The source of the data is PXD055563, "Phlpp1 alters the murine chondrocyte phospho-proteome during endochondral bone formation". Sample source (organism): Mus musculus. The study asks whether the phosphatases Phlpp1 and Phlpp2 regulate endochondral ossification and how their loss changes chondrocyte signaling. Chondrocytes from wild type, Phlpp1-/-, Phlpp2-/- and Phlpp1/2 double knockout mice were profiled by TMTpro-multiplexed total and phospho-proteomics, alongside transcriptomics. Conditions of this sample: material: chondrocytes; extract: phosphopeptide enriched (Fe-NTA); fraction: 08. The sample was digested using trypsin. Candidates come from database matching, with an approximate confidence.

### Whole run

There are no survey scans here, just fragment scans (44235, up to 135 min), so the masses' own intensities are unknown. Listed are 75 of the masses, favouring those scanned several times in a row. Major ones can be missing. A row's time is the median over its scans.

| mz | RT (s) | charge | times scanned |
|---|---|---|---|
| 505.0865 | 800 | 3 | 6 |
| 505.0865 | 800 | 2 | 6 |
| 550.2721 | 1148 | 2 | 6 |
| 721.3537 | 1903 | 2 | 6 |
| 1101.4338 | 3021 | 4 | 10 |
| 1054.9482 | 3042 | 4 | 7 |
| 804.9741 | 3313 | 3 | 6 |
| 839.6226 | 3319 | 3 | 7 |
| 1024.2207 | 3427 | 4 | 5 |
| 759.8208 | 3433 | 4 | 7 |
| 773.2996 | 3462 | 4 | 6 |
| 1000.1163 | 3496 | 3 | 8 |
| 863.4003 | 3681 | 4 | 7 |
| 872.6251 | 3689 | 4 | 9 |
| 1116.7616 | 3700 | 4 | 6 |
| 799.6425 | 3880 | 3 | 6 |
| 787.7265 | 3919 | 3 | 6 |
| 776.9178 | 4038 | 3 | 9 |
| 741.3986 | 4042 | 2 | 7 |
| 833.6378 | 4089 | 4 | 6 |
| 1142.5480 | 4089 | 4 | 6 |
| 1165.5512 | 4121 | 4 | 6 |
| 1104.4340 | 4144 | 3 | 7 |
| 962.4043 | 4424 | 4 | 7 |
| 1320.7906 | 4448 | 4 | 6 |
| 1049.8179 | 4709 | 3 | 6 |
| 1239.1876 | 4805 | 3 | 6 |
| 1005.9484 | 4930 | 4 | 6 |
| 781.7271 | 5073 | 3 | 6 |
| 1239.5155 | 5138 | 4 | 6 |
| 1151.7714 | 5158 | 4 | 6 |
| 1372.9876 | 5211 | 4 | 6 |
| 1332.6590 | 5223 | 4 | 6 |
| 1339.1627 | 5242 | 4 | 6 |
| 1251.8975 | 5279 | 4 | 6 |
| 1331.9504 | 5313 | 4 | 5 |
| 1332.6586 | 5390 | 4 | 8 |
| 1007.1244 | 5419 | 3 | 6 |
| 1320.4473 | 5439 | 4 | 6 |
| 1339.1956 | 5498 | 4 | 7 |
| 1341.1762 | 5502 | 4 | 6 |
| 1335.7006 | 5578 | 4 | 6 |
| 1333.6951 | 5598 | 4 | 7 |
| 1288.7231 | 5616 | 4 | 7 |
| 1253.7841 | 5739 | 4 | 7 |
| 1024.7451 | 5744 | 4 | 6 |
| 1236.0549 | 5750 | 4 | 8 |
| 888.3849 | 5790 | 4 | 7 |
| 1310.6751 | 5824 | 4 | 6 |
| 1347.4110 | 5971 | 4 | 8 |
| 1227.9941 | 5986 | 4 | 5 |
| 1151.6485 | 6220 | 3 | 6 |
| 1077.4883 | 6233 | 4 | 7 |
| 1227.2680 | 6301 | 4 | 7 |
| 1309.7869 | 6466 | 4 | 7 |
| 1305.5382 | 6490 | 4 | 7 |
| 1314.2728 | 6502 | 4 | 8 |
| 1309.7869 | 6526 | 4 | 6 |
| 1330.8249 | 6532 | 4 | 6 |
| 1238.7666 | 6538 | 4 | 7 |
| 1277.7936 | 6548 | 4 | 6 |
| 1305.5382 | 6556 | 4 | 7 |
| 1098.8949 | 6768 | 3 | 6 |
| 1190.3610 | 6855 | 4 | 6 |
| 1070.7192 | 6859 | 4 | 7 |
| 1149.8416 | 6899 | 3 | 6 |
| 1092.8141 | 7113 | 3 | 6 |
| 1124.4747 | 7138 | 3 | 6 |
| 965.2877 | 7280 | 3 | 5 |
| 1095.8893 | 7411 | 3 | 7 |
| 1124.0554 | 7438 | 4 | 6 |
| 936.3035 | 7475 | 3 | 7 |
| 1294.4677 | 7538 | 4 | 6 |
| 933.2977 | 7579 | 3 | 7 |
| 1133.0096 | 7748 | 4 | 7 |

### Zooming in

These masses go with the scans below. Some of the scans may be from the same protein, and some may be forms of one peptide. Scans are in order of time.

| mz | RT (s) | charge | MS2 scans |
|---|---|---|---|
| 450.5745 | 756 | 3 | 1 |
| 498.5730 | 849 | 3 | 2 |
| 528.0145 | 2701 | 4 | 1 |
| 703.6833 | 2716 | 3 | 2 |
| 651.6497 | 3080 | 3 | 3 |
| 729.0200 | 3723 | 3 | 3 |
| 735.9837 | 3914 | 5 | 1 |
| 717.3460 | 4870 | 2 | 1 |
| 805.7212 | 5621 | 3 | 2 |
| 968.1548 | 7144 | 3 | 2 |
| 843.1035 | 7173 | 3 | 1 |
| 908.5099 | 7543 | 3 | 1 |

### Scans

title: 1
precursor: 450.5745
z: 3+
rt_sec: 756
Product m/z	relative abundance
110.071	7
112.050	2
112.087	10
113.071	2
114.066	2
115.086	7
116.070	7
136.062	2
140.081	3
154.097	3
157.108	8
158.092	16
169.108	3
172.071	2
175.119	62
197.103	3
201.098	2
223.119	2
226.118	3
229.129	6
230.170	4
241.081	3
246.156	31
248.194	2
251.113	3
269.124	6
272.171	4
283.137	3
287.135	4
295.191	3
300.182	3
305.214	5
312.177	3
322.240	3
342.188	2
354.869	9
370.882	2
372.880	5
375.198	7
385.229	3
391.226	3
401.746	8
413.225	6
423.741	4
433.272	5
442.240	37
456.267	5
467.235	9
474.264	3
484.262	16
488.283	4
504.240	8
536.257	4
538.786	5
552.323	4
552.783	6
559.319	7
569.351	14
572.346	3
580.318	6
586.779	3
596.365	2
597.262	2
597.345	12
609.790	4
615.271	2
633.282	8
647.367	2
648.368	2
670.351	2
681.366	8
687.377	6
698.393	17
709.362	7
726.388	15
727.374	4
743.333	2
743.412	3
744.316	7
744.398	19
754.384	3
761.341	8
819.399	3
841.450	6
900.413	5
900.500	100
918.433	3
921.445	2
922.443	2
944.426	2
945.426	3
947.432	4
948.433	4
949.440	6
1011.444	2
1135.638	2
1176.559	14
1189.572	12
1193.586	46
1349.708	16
Sequence: [TMTpro]-QRQEEEAR
ID confidence: near certain
Protein: Isoform Rpn10B of 26S proteasome non-ATPase regulatory subunit 4 (Psmd4, O35226-2) (or a close relative)
Explained peaks:
y1: 175.119
y2: 246.156
y3: 375.198
y4: 504.240
y5: 633.282
y6: 761.341
b1: 433.272
b2^2: 295.191
b4^2: 423.741
b6^2: 552.783
y1-H2O: 157.108
y1-NH3: 158.092
y2-NH3: 229.129
y5-H2O: 615.271
y6-H2O: 743.333
y6-NH3: 744.316
y7-NH3: 900.413
b2-NH3: 572.346
parent: 1349.708
imm R-NH3: 112.087
intact tag: 305.214

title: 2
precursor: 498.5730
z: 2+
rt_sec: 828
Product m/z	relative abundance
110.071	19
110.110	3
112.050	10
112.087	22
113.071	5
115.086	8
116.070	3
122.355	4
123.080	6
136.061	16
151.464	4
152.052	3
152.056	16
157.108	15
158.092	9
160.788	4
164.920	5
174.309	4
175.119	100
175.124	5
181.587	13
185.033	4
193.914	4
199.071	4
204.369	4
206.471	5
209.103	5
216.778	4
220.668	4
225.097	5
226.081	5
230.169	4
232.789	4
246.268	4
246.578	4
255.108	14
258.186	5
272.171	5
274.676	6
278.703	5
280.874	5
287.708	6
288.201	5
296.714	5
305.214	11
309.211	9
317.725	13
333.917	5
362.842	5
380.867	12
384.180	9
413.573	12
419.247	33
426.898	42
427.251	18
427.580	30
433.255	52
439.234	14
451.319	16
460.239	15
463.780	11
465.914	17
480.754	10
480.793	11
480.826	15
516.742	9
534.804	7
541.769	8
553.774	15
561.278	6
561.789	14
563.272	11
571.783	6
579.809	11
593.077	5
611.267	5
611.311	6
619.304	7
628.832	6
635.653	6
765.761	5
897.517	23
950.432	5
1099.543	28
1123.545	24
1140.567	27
Sequence: not identified

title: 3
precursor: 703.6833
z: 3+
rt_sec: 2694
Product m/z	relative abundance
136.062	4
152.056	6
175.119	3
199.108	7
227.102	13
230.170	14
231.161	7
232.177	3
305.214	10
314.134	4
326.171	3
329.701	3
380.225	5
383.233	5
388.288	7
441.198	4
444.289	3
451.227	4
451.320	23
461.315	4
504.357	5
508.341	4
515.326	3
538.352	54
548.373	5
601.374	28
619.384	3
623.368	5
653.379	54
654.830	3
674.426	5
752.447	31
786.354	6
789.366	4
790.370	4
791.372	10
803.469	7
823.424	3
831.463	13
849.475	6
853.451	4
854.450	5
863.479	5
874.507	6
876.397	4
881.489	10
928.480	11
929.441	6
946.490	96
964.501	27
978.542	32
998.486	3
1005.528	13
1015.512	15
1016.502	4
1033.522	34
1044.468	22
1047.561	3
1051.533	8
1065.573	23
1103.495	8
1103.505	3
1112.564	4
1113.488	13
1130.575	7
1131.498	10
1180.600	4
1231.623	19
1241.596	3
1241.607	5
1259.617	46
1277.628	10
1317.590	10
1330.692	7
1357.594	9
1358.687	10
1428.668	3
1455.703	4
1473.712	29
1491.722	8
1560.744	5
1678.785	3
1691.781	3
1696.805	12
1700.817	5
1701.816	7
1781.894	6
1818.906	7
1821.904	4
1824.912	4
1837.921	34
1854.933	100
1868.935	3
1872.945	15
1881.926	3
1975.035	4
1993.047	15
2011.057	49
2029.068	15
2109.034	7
Sequence: [TMTpro]-RAST[Phospho]EDSPEVDSK[TMTpro]
ID confidence: toss-up
Alternatives: [TMTpro]-RAS[Phospho]TEDSPEVDSK[TMTpro] (long shot)
Protein: Transient receptor potential cation channel subfamily M member 7 (Trpm7, Q923J1)
Explained peaks, taking the likeliest candidate:
y1: 451.320
y2: 538.352
y3: 653.379
y4: 752.447
y5: 881.489
y6: 978.542
y7: 1065.573
y8: 1180.600
b1: 461.315
b1^2: 231.161
b3: 619.384
b5: 929.441
b6: 1044.468
b7: 1131.498
b9: 1357.594
b11^2: 786.354
y5-H2O: 863.479
y7-H2O: 1047.561
b2-NH3: 515.326
b3-H2O: 601.374
b5-H3PO4: 831.463
b6-H3PO4: 946.490
b7-H3PO4: 1033.522
b7-H2O: 1113.488
b8-H3PO4: 1130.575
b9-H3PO4: 1259.617
b10-H3PO4: 1358.687
b11-H3PO4: 1473.712
b12-H3PO4: 1560.744
a2: 504.357
a7: 1103.505
parent: 2109.034
int. PE-CO: 199.108
int. PE: 227.102
int. SPE: 314.134
int. PEV: 326.171
int. PEVD: 441.198
intact tag: 305.214

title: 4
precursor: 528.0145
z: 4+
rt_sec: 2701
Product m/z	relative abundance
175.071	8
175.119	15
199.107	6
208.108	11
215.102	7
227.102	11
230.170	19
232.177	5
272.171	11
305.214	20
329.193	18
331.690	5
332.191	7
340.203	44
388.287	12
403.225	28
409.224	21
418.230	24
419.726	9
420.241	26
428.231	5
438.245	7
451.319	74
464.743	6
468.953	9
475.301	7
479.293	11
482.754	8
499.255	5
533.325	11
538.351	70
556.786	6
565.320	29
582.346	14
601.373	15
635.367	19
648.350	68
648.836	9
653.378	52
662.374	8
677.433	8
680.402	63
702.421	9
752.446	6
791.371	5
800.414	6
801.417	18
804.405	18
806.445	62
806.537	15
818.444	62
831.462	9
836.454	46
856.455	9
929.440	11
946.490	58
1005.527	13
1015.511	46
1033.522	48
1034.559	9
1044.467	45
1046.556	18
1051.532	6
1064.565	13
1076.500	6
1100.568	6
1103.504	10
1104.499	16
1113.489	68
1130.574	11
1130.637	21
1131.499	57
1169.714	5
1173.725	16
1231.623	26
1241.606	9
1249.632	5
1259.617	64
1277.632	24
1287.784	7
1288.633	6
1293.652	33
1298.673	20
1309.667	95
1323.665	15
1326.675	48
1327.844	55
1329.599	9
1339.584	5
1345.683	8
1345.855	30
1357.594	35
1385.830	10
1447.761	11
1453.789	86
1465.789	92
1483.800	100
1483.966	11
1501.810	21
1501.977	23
Sequence: [TMTpro]-RAS[Phospho]TEDSPEVDSK[TMTpro]
ID confidence: toss-up
Alternatives: [TMTpro]-RAST[Phospho]EDSPEVDSK[TMTpro] (long shot); [TMTpro]-RASTEDS[Phospho]PEVDSK[TMTpro] (long shot)
Protein: Transient receptor potential cation channel subfamily M member 7 (Trpm7, Q923J1)
Explained peaks, taking the likeliest candidate:
y1: 451.319
y2: 538.351
y3: 653.378
y4: 752.446
b5: 929.440
b6: 1044.467
b7: 1131.499
b9: 1357.594
y3-H2O: 635.367
b3-H3PO4: 601.373
b4-H3PO4: 702.421
b5-H3PO4: 831.462
b6-H3PO4: 946.490
b7-H3PO4: 1033.522
b7-H2O: 1113.489
b8-H3PO4: 1130.574
b9-H3PO4: 1259.617
b9-H2O: 1339.584
a7: 1103.504
a9: 1329.599
intact tag: 305.214

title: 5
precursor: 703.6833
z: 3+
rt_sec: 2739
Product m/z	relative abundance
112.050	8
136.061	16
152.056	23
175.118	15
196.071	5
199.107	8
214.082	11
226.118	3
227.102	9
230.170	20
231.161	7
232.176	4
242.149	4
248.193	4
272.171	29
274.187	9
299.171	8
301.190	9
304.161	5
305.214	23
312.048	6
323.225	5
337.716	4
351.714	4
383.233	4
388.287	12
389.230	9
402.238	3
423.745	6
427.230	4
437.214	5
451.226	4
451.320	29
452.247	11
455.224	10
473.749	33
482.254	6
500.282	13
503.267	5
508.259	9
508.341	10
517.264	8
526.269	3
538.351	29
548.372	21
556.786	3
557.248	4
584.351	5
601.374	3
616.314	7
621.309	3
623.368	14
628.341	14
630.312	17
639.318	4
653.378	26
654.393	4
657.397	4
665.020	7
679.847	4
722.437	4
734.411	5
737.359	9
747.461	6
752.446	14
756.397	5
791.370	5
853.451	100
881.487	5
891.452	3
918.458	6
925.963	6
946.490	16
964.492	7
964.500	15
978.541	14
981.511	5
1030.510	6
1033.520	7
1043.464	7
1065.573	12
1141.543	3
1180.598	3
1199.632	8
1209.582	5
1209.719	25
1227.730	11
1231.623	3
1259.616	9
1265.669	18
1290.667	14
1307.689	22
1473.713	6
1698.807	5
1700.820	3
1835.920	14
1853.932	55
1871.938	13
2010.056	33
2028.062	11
Sequence: [TMTpro]-RAS[Phospho]TEDSPEVDSK[TMTpro]
ID confidence: very likely
Protein: Transient receptor potential cation channel subfamily M member 7 (Trpm7, Q923J1)
Explained peaks:
y1: 451.320
y2: 538.351
y3: 653.378
y4: 752.446
y5: 881.487
y6: 978.541
y7: 1065.573
y8: 1180.598
b1^2: 231.161
b3-H3PO4: 601.374
b3-H3PO4^2: 301.190
b4-H3PO4^2: 351.714
b6-H3PO4: 946.490
b6-H3PO4^2: 473.749
b7-H3PO4: 1033.520
b7-H3PO4^2: 517.264
b7-H2O^2: 557.248
b9-H3PO4: 1259.616
b9-H3PO4^2: 630.312
b10-H3PO4^2: 679.847
b11-H3PO4: 1473.713
b11-H3PO4^2: 737.359
intact tag: 305.214

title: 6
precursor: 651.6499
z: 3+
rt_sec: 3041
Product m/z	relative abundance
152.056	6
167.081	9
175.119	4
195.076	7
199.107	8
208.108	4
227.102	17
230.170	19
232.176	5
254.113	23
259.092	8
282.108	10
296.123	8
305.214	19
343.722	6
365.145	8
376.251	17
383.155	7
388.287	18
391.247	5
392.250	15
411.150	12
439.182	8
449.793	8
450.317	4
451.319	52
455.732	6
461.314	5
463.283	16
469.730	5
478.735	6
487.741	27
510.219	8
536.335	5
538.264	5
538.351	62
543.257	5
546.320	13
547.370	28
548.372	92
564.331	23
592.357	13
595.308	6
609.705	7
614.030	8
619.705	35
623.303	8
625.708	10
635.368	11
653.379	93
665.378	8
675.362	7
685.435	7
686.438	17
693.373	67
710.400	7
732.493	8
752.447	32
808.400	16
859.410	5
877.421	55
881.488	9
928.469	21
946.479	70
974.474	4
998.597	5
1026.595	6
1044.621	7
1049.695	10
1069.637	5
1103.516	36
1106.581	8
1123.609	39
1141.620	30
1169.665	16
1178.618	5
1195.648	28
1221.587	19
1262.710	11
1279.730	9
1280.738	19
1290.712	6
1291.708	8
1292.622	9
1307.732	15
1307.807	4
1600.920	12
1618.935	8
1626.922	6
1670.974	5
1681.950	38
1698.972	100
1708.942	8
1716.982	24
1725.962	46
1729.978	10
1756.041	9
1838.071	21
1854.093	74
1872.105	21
Relative to scan 5, this peptide measures about 156.10 Da lighter. Shared peaks include scan 5's y1, y2, y3, y4 and y5.
Sequence: [TMTpro]-ASTEDS[Phospho]PEVDSK[TMTpro]
ID confidence: near certain
Protein: Transient receptor potential cation channel subfamily M member 7 (Trpm7, Q923J1)
Explained peaks:
y1: 451.319
y2: 538.351
y3: 653.379
y4: 752.447
y5: 881.488
b1: 376.251
b2: 463.283
b3: 564.331
b4: 693.373
b5: 808.400
y3-H2O: 635.368
b3-H2O: 546.320
b4-H2O: 675.362
b6-H3PO4: 877.421
b7-H3PO4: 974.474
b8-H3PO4: 1103.516
a3: 536.335
a4: 665.378
intact tag: 305.214

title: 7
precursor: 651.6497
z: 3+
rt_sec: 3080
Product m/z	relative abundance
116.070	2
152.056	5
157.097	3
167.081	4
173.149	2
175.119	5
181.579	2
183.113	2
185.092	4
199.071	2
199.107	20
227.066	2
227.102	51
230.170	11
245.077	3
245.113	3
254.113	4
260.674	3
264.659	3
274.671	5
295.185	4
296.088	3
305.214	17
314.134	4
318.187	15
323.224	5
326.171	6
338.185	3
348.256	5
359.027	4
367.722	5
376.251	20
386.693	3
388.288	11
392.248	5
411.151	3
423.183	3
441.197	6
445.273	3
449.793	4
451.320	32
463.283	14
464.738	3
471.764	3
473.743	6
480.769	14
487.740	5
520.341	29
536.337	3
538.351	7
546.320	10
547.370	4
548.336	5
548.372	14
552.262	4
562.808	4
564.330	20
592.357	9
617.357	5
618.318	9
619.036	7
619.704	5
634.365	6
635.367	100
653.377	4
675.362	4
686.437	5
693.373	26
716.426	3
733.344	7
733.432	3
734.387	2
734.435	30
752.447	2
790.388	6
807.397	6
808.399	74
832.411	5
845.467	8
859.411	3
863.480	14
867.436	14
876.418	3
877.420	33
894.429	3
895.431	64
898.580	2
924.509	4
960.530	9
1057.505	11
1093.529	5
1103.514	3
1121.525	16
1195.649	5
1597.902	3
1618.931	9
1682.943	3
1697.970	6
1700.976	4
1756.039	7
Same precursor as scan 6. A modification may sit on another residue here, which would move the fragments between the two sites. The peaks in common include that scan's b1, b2, b3, b4, b5 and y1.
Sequence: [TMTpro]-ASTEDSPEVDS[Phospho]K[TMTpro]
ID confidence: near certain
Protein: Transient receptor potential cation channel subfamily M member 7 (Trpm7, Q923J1)
Explained peaks:
y1: 451.320
y2: 618.318
y3: 733.344
y4: 832.411
b1: 376.251
b2: 463.283
b3: 564.330
b4: 693.373
b5: 808.399
b6: 895.431
b8: 1121.525
y2-H3PO4: 520.341
y2-H3PO4^2: 260.674
y3-H3PO4: 635.367
y3-H3PO4^2: 318.187
y4-H3PO4: 734.435
y4-H3PO4^2: 367.722
y5-H3PO4: 863.480
y6-H3PO4: 960.530
y6-H3PO4^2: 480.769
b2-H2O: 445.273
b3-H2O: 546.320
b4-H2O: 675.362
b5-H2O: 790.388
b6-H2O: 877.420
b8-H2O: 1103.514
a1: 348.256
a3: 536.337
a6: 867.436
a8: 1093.529
int. SP-CO: 157.097
int. SP-H2O: 167.081
int. SP: 185.092
int. PE-CO: 199.107
int. ED-H2O: 227.066
int. PE: 227.102
int. ED: 245.077
int. SPE: 314.134
int. PEV: 326.171
int. PEVD: 441.197
intact tag: 305.214

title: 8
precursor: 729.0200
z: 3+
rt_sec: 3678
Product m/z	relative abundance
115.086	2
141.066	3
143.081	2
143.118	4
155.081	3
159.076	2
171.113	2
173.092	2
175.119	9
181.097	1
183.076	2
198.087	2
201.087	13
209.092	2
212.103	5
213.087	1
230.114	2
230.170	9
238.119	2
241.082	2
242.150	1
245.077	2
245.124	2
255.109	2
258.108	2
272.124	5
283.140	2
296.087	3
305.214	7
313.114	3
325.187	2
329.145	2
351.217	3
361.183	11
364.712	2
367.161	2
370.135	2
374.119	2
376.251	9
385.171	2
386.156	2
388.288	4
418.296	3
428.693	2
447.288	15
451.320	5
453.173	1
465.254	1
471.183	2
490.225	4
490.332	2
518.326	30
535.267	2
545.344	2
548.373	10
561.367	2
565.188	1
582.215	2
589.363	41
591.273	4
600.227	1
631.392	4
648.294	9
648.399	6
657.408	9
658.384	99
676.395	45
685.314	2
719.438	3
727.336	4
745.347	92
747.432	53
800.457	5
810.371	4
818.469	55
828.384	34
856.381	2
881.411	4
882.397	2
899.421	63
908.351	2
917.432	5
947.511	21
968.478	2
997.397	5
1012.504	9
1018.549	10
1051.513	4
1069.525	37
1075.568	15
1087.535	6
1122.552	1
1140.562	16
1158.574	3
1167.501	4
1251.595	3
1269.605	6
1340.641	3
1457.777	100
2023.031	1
Sequence: [TMTpro]-AAAASAAEAGIAT[Phospho]PGTEGER
ID confidence: near certain
Protein: Isoform Rpn10B of 26S proteasome non-ATPase regulatory subunit 4 (Psmd4, O35226-2) (or a close relative)
Explained peaks:
y1: 175.119
y3: 361.183
y3^2: 181.097
y4: 490.225
y5: 591.273
y6: 648.294
y7: 745.347
y9: 997.397
y11: 1167.501
b1: 376.251
b2: 447.288
b3: 518.326
b4: 589.363
b5: 676.395
b6: 747.432
b7: 818.469
b8: 947.511
b9: 1018.549
b10: 1075.568
y7-H2O: 727.336
y8-H3PO4: 828.384
y8-H2O: 908.351
y9-H3PO4: 899.421
y10-H3PO4: 1012.504
y11-H3PO4: 1069.525
y11-H3PO4^2: 535.267
y12-H3PO4: 1140.562
y13-H3PO4: 1269.605
y14-H3PO4: 1340.641
b5-H2O: 658.384
b7-H2O: 800.457
a3: 490.332
a4: 561.367
a5: 648.399
a6: 719.438
int. AA-CO: 115.086
int. AS-H2O: 141.066
int. AA: 143.081
int. GI-CO: 143.118
int. PG: 155.081
int. AS: 159.076
int. GI: 171.113
int. AE-CO: 173.092
int. AE-H2O: 183.076
int. AE: 201.087
int. AAS-H2O: 212.103
int. AAS: 230.114
int. AGI: 242.150
int. EAG: 258.108
int. AAE: 272.124
int. AEAG: 329.145
int. PGTE: 385.171
intact tag: 305.214

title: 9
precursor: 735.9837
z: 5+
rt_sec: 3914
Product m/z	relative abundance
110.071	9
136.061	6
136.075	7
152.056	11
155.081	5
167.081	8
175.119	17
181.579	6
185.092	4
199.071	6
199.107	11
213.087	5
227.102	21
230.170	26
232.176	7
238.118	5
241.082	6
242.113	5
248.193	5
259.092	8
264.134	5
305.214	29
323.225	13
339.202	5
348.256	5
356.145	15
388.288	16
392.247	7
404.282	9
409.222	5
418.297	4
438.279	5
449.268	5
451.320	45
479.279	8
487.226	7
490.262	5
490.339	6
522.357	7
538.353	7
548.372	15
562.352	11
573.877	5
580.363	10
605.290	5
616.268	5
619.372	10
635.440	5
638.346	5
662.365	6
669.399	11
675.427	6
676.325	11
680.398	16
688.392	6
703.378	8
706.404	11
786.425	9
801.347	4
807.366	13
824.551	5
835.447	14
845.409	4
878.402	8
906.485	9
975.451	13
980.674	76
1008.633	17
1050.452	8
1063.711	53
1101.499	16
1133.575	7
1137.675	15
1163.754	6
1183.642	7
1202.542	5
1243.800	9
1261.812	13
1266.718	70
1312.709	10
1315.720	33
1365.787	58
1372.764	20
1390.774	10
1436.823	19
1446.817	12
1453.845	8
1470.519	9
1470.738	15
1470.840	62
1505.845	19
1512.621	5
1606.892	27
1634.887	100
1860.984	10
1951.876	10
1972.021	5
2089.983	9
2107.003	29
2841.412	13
Sequence: [TMTpro]-SSPK[TMTpro]EEVAS[Phospho]EPEEAASPTT[Phospho]PK[TMTpro]K[TMTpro]
ID confidence: toss-up
Alternatives: [TMTpro]-SSPK[TMTpro]EEVASEPEEAAS[Phospho]PTT[Phospho]PK[TMTpro]K[TMTpro] (long shot)
Protein: Nucleolar protein 56 (Nop56, Q9D6Z1)
Explained peaks, taking the likeliest candidate:
y1: 451.320
y3: 980.674
y6^2: 680.398
y7: 1446.817
b1: 392.247
b2: 479.279
b4: 1008.633
b5: 1137.675
b6: 1266.718
b7: 1365.787
b8: 1436.823
y4-H3PO4: 1063.711
y6-H3PO4: 1261.812
b9-H3PO4: 1505.845
b10-H3PO4: 1634.887
b12-H3PO4: 1860.984
int. EPE: 356.145
intact tag: 305.214

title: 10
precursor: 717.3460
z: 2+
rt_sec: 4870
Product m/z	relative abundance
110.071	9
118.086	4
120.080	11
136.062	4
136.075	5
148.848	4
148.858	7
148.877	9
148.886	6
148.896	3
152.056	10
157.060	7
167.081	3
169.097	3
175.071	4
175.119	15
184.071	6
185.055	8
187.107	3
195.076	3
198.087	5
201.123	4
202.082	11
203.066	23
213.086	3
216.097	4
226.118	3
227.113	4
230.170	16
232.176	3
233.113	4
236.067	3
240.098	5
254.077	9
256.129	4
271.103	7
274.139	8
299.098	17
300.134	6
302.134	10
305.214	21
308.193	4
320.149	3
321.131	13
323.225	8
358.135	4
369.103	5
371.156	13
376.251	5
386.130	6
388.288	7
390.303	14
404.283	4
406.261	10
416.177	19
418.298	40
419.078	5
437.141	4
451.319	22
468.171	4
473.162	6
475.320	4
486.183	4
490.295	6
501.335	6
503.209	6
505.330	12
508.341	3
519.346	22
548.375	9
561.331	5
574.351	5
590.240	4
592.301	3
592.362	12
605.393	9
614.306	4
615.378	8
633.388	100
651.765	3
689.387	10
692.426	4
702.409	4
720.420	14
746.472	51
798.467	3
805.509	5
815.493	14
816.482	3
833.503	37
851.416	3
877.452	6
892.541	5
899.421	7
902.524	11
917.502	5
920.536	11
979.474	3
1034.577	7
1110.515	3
Sequence: [TMTpro]-LTNLSSNS[Phospho]DV
ID confidence: near certain
Protein: Trophoblast glycoprotein (Tpbg, Q9Z0L0)
Explained peaks:
y1: 118.086
y2: 233.113
b1: 418.298
b2: 519.346
b3: 633.388
b4: 746.472
b5: 833.503
b6: 920.536
b7: 1034.577
y3-H3PO4: 302.134
y4-H3PO4: 416.177
y5-H3PO4: 503.209
y6-H3PO4: 590.240
b2-H2O: 501.335
b3-H2O: 615.378
b5-H2O: 815.493
b5-NH3: 816.482
b6-H2O: 902.524
a1: 390.303
a3: 605.393
a5: 805.509
a6: 892.541
int. SS-H2O: 157.060
int. SS: 175.071
int. SN-H2O: 184.071
int. TN-H2O: 198.087
int. LS: 201.123
int. SN: 202.082
int. TN: 216.097
intact tag: 305.214

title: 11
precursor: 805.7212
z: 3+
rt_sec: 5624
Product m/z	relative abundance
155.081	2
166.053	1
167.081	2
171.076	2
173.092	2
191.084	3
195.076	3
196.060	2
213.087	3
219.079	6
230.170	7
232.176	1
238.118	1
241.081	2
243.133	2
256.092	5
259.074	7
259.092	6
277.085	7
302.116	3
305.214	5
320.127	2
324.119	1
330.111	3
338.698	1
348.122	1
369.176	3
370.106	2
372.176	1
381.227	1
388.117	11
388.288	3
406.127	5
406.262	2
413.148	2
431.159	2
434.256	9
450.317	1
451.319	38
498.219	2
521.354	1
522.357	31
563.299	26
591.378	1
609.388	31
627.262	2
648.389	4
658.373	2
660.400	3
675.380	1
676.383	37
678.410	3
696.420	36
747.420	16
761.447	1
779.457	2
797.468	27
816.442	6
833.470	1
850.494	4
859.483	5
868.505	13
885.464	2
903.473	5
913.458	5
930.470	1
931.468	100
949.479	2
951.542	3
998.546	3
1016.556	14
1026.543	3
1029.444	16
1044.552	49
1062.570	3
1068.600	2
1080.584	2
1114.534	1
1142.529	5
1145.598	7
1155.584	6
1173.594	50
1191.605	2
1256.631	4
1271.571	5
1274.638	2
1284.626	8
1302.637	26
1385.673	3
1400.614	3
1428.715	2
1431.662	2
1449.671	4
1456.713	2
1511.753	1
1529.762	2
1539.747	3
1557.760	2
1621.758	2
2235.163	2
Sequence: [TMTpro]-EELAS[Phospho]DLEEM[Oxidation]ATSSAK[TMTpro]
ID confidence: near certain
Protein: Nucleolar protein 56 (Nop56, Q9D6Z1)
Explained peaks:
y1: 451.319
y2: 522.357
y3: 609.388
y4: 696.420
y5: 797.468
y6: 868.505
b1: 434.256
b2: 563.299
b3: 676.383
b4: 747.420
b6: 1029.444
b7: 1142.529
b8: 1271.571
b9: 1400.614
y3-H2O: 591.378
y4-H2O: 678.410
y5-H2O: 779.457
y6-H2O: 850.494
y7-CH4SO: 951.542
y8-CH4SO: 1080.584
b3-H2O: 658.373
b5-H3PO4: 816.442
b6-H3PO4: 931.468
b7-H3PO4: 1044.552
b8-H3PO4: 1173.594
b9-H3PO4: 1302.637
b10-H3PO4: 1449.671
b12-H3PO4: 1621.758
a1: 406.262
a3: 648.389
a7: 1114.534
int. AT-H2O: 155.081
int. AT: 173.092
int. M[Oxidation]A-CO: 191.084
int. M[Oxidation]A: 219.079
int. EE-H2O: 241.081
int. EL: 243.133
int. EM[Oxidation]-H2O: 259.074
int. EE: 259.092
int. EM[Oxidation]: 277.085
int. M[Oxidation]AT-H2O: 302.116
int. M[Oxidation]AT: 320.127
int. EM[Oxidation]A-H2O: 330.111
int. EM[Oxidation]A: 348.122
int. LEE: 372.176
int. EEM[Oxidation]-H2O: 388.117
int. EEM[Oxidation]: 406.127
intact tag: 305.214

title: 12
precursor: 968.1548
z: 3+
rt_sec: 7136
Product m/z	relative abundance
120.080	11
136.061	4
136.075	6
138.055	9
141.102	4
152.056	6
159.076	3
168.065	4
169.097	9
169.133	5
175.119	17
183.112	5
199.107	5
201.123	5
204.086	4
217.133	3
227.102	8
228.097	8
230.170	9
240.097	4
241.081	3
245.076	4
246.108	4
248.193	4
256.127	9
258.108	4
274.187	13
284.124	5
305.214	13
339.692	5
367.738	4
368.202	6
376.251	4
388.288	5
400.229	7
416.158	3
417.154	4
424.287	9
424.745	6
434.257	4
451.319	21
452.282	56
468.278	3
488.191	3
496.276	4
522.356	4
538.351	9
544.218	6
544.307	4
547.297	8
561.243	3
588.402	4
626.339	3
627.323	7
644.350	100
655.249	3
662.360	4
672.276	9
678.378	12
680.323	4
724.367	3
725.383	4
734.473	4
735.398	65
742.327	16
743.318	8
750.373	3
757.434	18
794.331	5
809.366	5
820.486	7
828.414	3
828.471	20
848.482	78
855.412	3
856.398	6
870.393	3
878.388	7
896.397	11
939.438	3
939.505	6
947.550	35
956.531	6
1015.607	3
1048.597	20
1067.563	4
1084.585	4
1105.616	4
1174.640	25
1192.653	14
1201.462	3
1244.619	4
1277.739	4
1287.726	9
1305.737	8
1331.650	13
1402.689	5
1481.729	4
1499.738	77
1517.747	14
Sequence: [TMTpro]-FPEGLVTGSLPASC[Carbamidomethyl]QQALPFGS[Phospho]VR
ID confidence: near certain
Protein: Centrosomal protein of 41 kDa (Cep41, Q99NF3)
Explained peaks:
y1: 175.119
y2: 274.187
y6: 742.327
y7: 855.412
b1: 452.282
b3: 678.378
b4: 735.398
b5: 848.482
b6: 947.550
b7: 1048.597
b8: 1105.616
b9: 1192.653
b10: 1305.737
y4-H3PO4: 400.229
y5-H3PO4: 547.297
y6-H3PO4: 644.350
y7-H3PO4: 757.434
y8-H3PO4: 828.471
y9-H3PO4: 956.531
y10-H3PO4: 1084.585
y11-H3PO4: 1244.619
y12-H3PO4: 1331.650
y13-H3PO4: 1402.689
y14-H3PO4: 1499.738
y14-H3PO4^2: 750.373
b9-H2O: 1174.640
b10-H2O: 1287.726
a1: 424.287
a5: 820.486
a10: 1277.739
int. PA-CO: 141.102
int. TG: 159.076
int. PA: 169.097
int. VT-H2O: 183.112
int. PE-CO: 199.107
int. VT: 201.123
int. PE: 227.102
int. TGS-H2O: 228.097
int. TGS: 246.108
int. PAS: 256.127
int. PEG: 284.124
int. PASC[Carbamidomethyl]: 416.158
int. C[Carbamidomethyl]QQ: 417.154
int. C[Carbamidomethyl]QQA: 488.191
int. PEGLV: 496.276
int. PASC[Carbamidomethyl]Q: 544.218
int. PASC[Carbamidomethyl]QQ: 672.276
imm F: 120.080
intact tag: 305.214

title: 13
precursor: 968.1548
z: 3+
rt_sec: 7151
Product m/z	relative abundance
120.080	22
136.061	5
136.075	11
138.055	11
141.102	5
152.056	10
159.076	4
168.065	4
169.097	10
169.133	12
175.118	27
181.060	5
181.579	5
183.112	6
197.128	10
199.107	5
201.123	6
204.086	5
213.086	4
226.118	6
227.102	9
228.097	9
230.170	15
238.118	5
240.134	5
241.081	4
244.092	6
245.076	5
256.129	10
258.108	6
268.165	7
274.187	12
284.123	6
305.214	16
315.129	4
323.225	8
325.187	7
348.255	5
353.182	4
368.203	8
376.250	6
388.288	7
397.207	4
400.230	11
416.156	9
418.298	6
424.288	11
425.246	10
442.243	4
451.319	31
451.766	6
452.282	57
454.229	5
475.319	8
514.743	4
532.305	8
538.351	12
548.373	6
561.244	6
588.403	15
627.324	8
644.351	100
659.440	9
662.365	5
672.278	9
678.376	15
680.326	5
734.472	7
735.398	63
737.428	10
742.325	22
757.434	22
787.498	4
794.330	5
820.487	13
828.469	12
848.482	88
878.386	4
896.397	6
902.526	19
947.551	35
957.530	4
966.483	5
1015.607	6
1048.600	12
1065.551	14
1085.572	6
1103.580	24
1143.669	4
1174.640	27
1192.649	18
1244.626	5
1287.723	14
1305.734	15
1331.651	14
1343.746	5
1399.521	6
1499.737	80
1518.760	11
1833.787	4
Same precursor as scan 12 and at about the same time. Recurring here: that scan's b5, b6, b7, b9, b10, y1, y2 and y6.
Sequence: [TMTpro]-FPEGLVTGSLPASC[Carbamidomethyl]QQALPFGS[Phospho]VR
ID confidence: near certain
Protein: Centrosomal protein of 41 kDa (Cep41, Q99NF3)
Explained peaks:
y1: 175.118
y2: 274.187
y6: 742.325
b1: 452.282
b3: 678.376
b4: 735.398
b5: 848.482
b6: 947.551
b7: 1048.600
b9: 1192.649
b10: 1305.734
y4-H3PO4: 400.230
y6-H3PO4: 644.351
y7-H3PO4: 757.434
y8-H3PO4: 828.469
y11-H3PO4: 1244.626
y12-H3PO4: 1331.651
y14-H3PO4: 1499.737
b9-H2O: 1174.640
b10-H2O: 1287.723
a1: 424.288
a5: 820.487
int. PA-CO: 141.102
int. TG: 159.076
int. PA: 169.097
int. VT-H2O: 183.112
int. PE-CO: 199.107
int. VT: 201.123
int. PE: 227.102
int. PAS-H2O: 238.118
int. PAS: 256.129
int. PEG: 284.123
int. PEGL: 397.207
int. PASC[Carbamidomethyl]: 416.156
int. PASC[Carbamidomethyl]QQ: 672.278
imm F: 120.080
intact tag: 305.214

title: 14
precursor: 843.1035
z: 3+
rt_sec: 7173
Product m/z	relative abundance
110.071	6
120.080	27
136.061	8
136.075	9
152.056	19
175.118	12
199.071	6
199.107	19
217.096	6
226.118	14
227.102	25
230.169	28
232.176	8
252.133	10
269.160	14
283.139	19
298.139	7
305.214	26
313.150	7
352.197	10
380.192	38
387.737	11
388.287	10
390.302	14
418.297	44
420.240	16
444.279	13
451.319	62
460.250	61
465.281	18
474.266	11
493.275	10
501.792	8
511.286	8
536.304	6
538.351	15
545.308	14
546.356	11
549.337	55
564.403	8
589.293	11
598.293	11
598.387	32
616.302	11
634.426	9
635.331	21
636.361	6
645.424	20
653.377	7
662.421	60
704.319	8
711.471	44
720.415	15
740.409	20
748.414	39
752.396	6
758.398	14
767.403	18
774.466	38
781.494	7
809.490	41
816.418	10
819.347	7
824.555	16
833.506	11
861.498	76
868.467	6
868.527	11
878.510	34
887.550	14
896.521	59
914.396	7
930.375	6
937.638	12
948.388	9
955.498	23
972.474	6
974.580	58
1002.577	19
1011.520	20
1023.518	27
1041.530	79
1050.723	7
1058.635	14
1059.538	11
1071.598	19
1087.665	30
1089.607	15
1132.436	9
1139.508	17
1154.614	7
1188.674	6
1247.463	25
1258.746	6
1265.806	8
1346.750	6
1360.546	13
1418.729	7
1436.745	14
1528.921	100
Sequence: [TMTpro]-LMLFSPPGQLPQSLSS[Phospho]PSTR
ID confidence: likely
Alternatives: [TMTpro]-LMLFSPPGQLPQSLS[Phospho]SPSTR (long shot)
Protein: Hamartin (Tsc1, Q9EP53)
Explained peaks, taking the likeliest candidate:
y1: 175.118
y4: 460.250
y8: 914.396
y10: 1139.508
b1: 418.297
b2: 549.337
b3: 662.421
b4: 809.490
b5: 896.521
y6-H3PO4: 616.302
y8-H3PO4: 816.418
y10-H3PO4: 1041.530
y11-H3PO4: 1154.614
y14-H3PO4: 1436.745
y15-H3PO4^2: 767.403
b5-H2O: 878.510
a1: 390.302
a3: 634.426
a4: 781.494
a5: 868.527
int. PPG: 252.133
int. PGQ: 283.139
int. PQS: 313.150
int. PPGQ: 380.192
int. PPGQL: 493.275
imm F: 120.080
intact tag: 305.214

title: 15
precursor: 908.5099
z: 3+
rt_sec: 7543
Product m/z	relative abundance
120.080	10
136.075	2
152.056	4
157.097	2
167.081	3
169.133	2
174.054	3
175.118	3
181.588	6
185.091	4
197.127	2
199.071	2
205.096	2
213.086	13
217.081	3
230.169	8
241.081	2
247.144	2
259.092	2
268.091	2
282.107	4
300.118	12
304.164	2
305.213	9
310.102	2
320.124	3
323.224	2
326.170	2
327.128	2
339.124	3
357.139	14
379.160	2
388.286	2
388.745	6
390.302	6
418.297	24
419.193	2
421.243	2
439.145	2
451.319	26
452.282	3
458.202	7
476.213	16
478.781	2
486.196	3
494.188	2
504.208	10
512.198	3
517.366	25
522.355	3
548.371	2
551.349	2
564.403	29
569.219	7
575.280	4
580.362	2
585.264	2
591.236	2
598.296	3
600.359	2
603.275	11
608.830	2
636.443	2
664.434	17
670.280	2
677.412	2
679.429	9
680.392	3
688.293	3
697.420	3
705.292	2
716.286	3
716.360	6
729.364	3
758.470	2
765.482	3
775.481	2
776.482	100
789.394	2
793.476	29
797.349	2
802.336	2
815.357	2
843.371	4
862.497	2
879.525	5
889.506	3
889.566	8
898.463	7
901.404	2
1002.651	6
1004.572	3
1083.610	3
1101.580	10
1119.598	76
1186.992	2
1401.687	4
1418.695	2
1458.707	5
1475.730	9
Sequence: [TMTpro]-IVFENPDPSDGFVLIPDLK[TMTpro]
ID confidence: near certain
Protein: m7GpppX diphosphatase (Dcps, Q9DAR7)
Explained peaks:
y1: 451.319
y2: 564.403
y3: 679.429
y4: 776.482
y4^2: 388.745
y5: 889.566
y6: 1002.651
b1: 418.297
b2: 517.366
b3: 664.434
b4: 793.476
b6: 1004.572
b7: 1119.598
b11: 1475.730
y4-H2O: 758.470
b5-H2O: 889.506
b7-H2O: 1101.580
b10-NH3: 1401.687
b11-NH3: 1458.707
a1: 390.302
a3: 636.443
a4: 765.482
int. PS-CO: 157.097
int. PS-H2O: 167.081
int. PS: 185.091
int. GF: 205.096
int. PD: 213.086
int. VF: 247.144
int. DPS-H2O: 282.107
int. DPS: 300.118
int. GFV: 304.164
int. DGF: 320.124
int. IPD: 326.170
int. NPD: 327.128
int. PSDG: 357.139
int. DGFV: 419.193
int. PSDGF: 504.208
int. PDPSD: 512.198
int. PDPSDG: 569.219
int. PSDGFV: 603.275
imm F: 120.080
intact tag: 305.213

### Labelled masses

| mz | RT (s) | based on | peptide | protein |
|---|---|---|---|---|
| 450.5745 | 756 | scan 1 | [TMTpro]-QRQEEEAR | Psmd4 (or a close relative) |
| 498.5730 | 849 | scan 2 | not assigned | - |
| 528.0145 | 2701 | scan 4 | [TMTpro]-RAS[Phospho]TEDSPEVDSK[TMTpro] (site uncertain) | Trpm7 |
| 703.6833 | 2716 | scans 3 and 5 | [TMTpro]-RAS[Phospho]TEDSPEVDSK[TMTpro] | Trpm7 |
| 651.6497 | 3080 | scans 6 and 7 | [TMTpro]-ASTEDSPEVDS[Phospho]K[TMTpro] | Trpm7 |
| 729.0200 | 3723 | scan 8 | [TMTpro]-AAAASAAEAGIAT[Phospho]PGTEGER | Psmd4 (or a close relative) |
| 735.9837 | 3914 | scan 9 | [TMTpro]-SSPK[TMTpro]EEVAS[Phospho]EPEEAASPTT[Phospho]PK[TMTpro]K[TMTpro] (site uncertain) | Nop56 |
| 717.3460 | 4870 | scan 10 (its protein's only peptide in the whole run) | [TMTpro]-LTNLSSNS[Phospho]DV | Tpbg (rests on one peptide) |
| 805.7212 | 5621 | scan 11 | [TMTpro]-EELAS[Phospho]DLEEM[Oxidation]ATSSAK[TMTpro] | Nop56 |
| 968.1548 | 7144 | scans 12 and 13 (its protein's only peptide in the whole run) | [TMTpro]-FPEGLVTGSLPASC[Carbamidomethyl]QQALPFGS[Phospho]VR | Cep41 (rests on one peptide) |
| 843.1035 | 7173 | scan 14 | [TMTpro]-LMLFSPPGQLPQSLSS[Phospho]PSTR (site uncertain) | Tsc1 |
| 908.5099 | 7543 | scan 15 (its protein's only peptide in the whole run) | [TMTpro]-IVFENPDPSDGFVLIPDLK[TMTpro] | Dcps (rests on one peptide) |

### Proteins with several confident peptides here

- Scans 1 and 8: 2 peptides of Isoform Rpn10B of 26S proteasome non-ATPase regulatory subunit 4 (Psmd4, O35226-2). These scans cover residues 229-236 and 238-257 of its 379 residues. Each could also come from a close relative.
- Scans 3, 4, 5, 6 and 7: 2 peptides of Transient receptor potential cation channel subfamily M member 7 (Trpm7, Q923J1). These scans cover residues 1500-1512 of its 1863 residues.
- Scans 9 and 11: 2 peptides of Nucleolar protein 56 (Nop56, Q9D6Z1). These scans cover residues 509-524 and 528-549 of its 580 residues.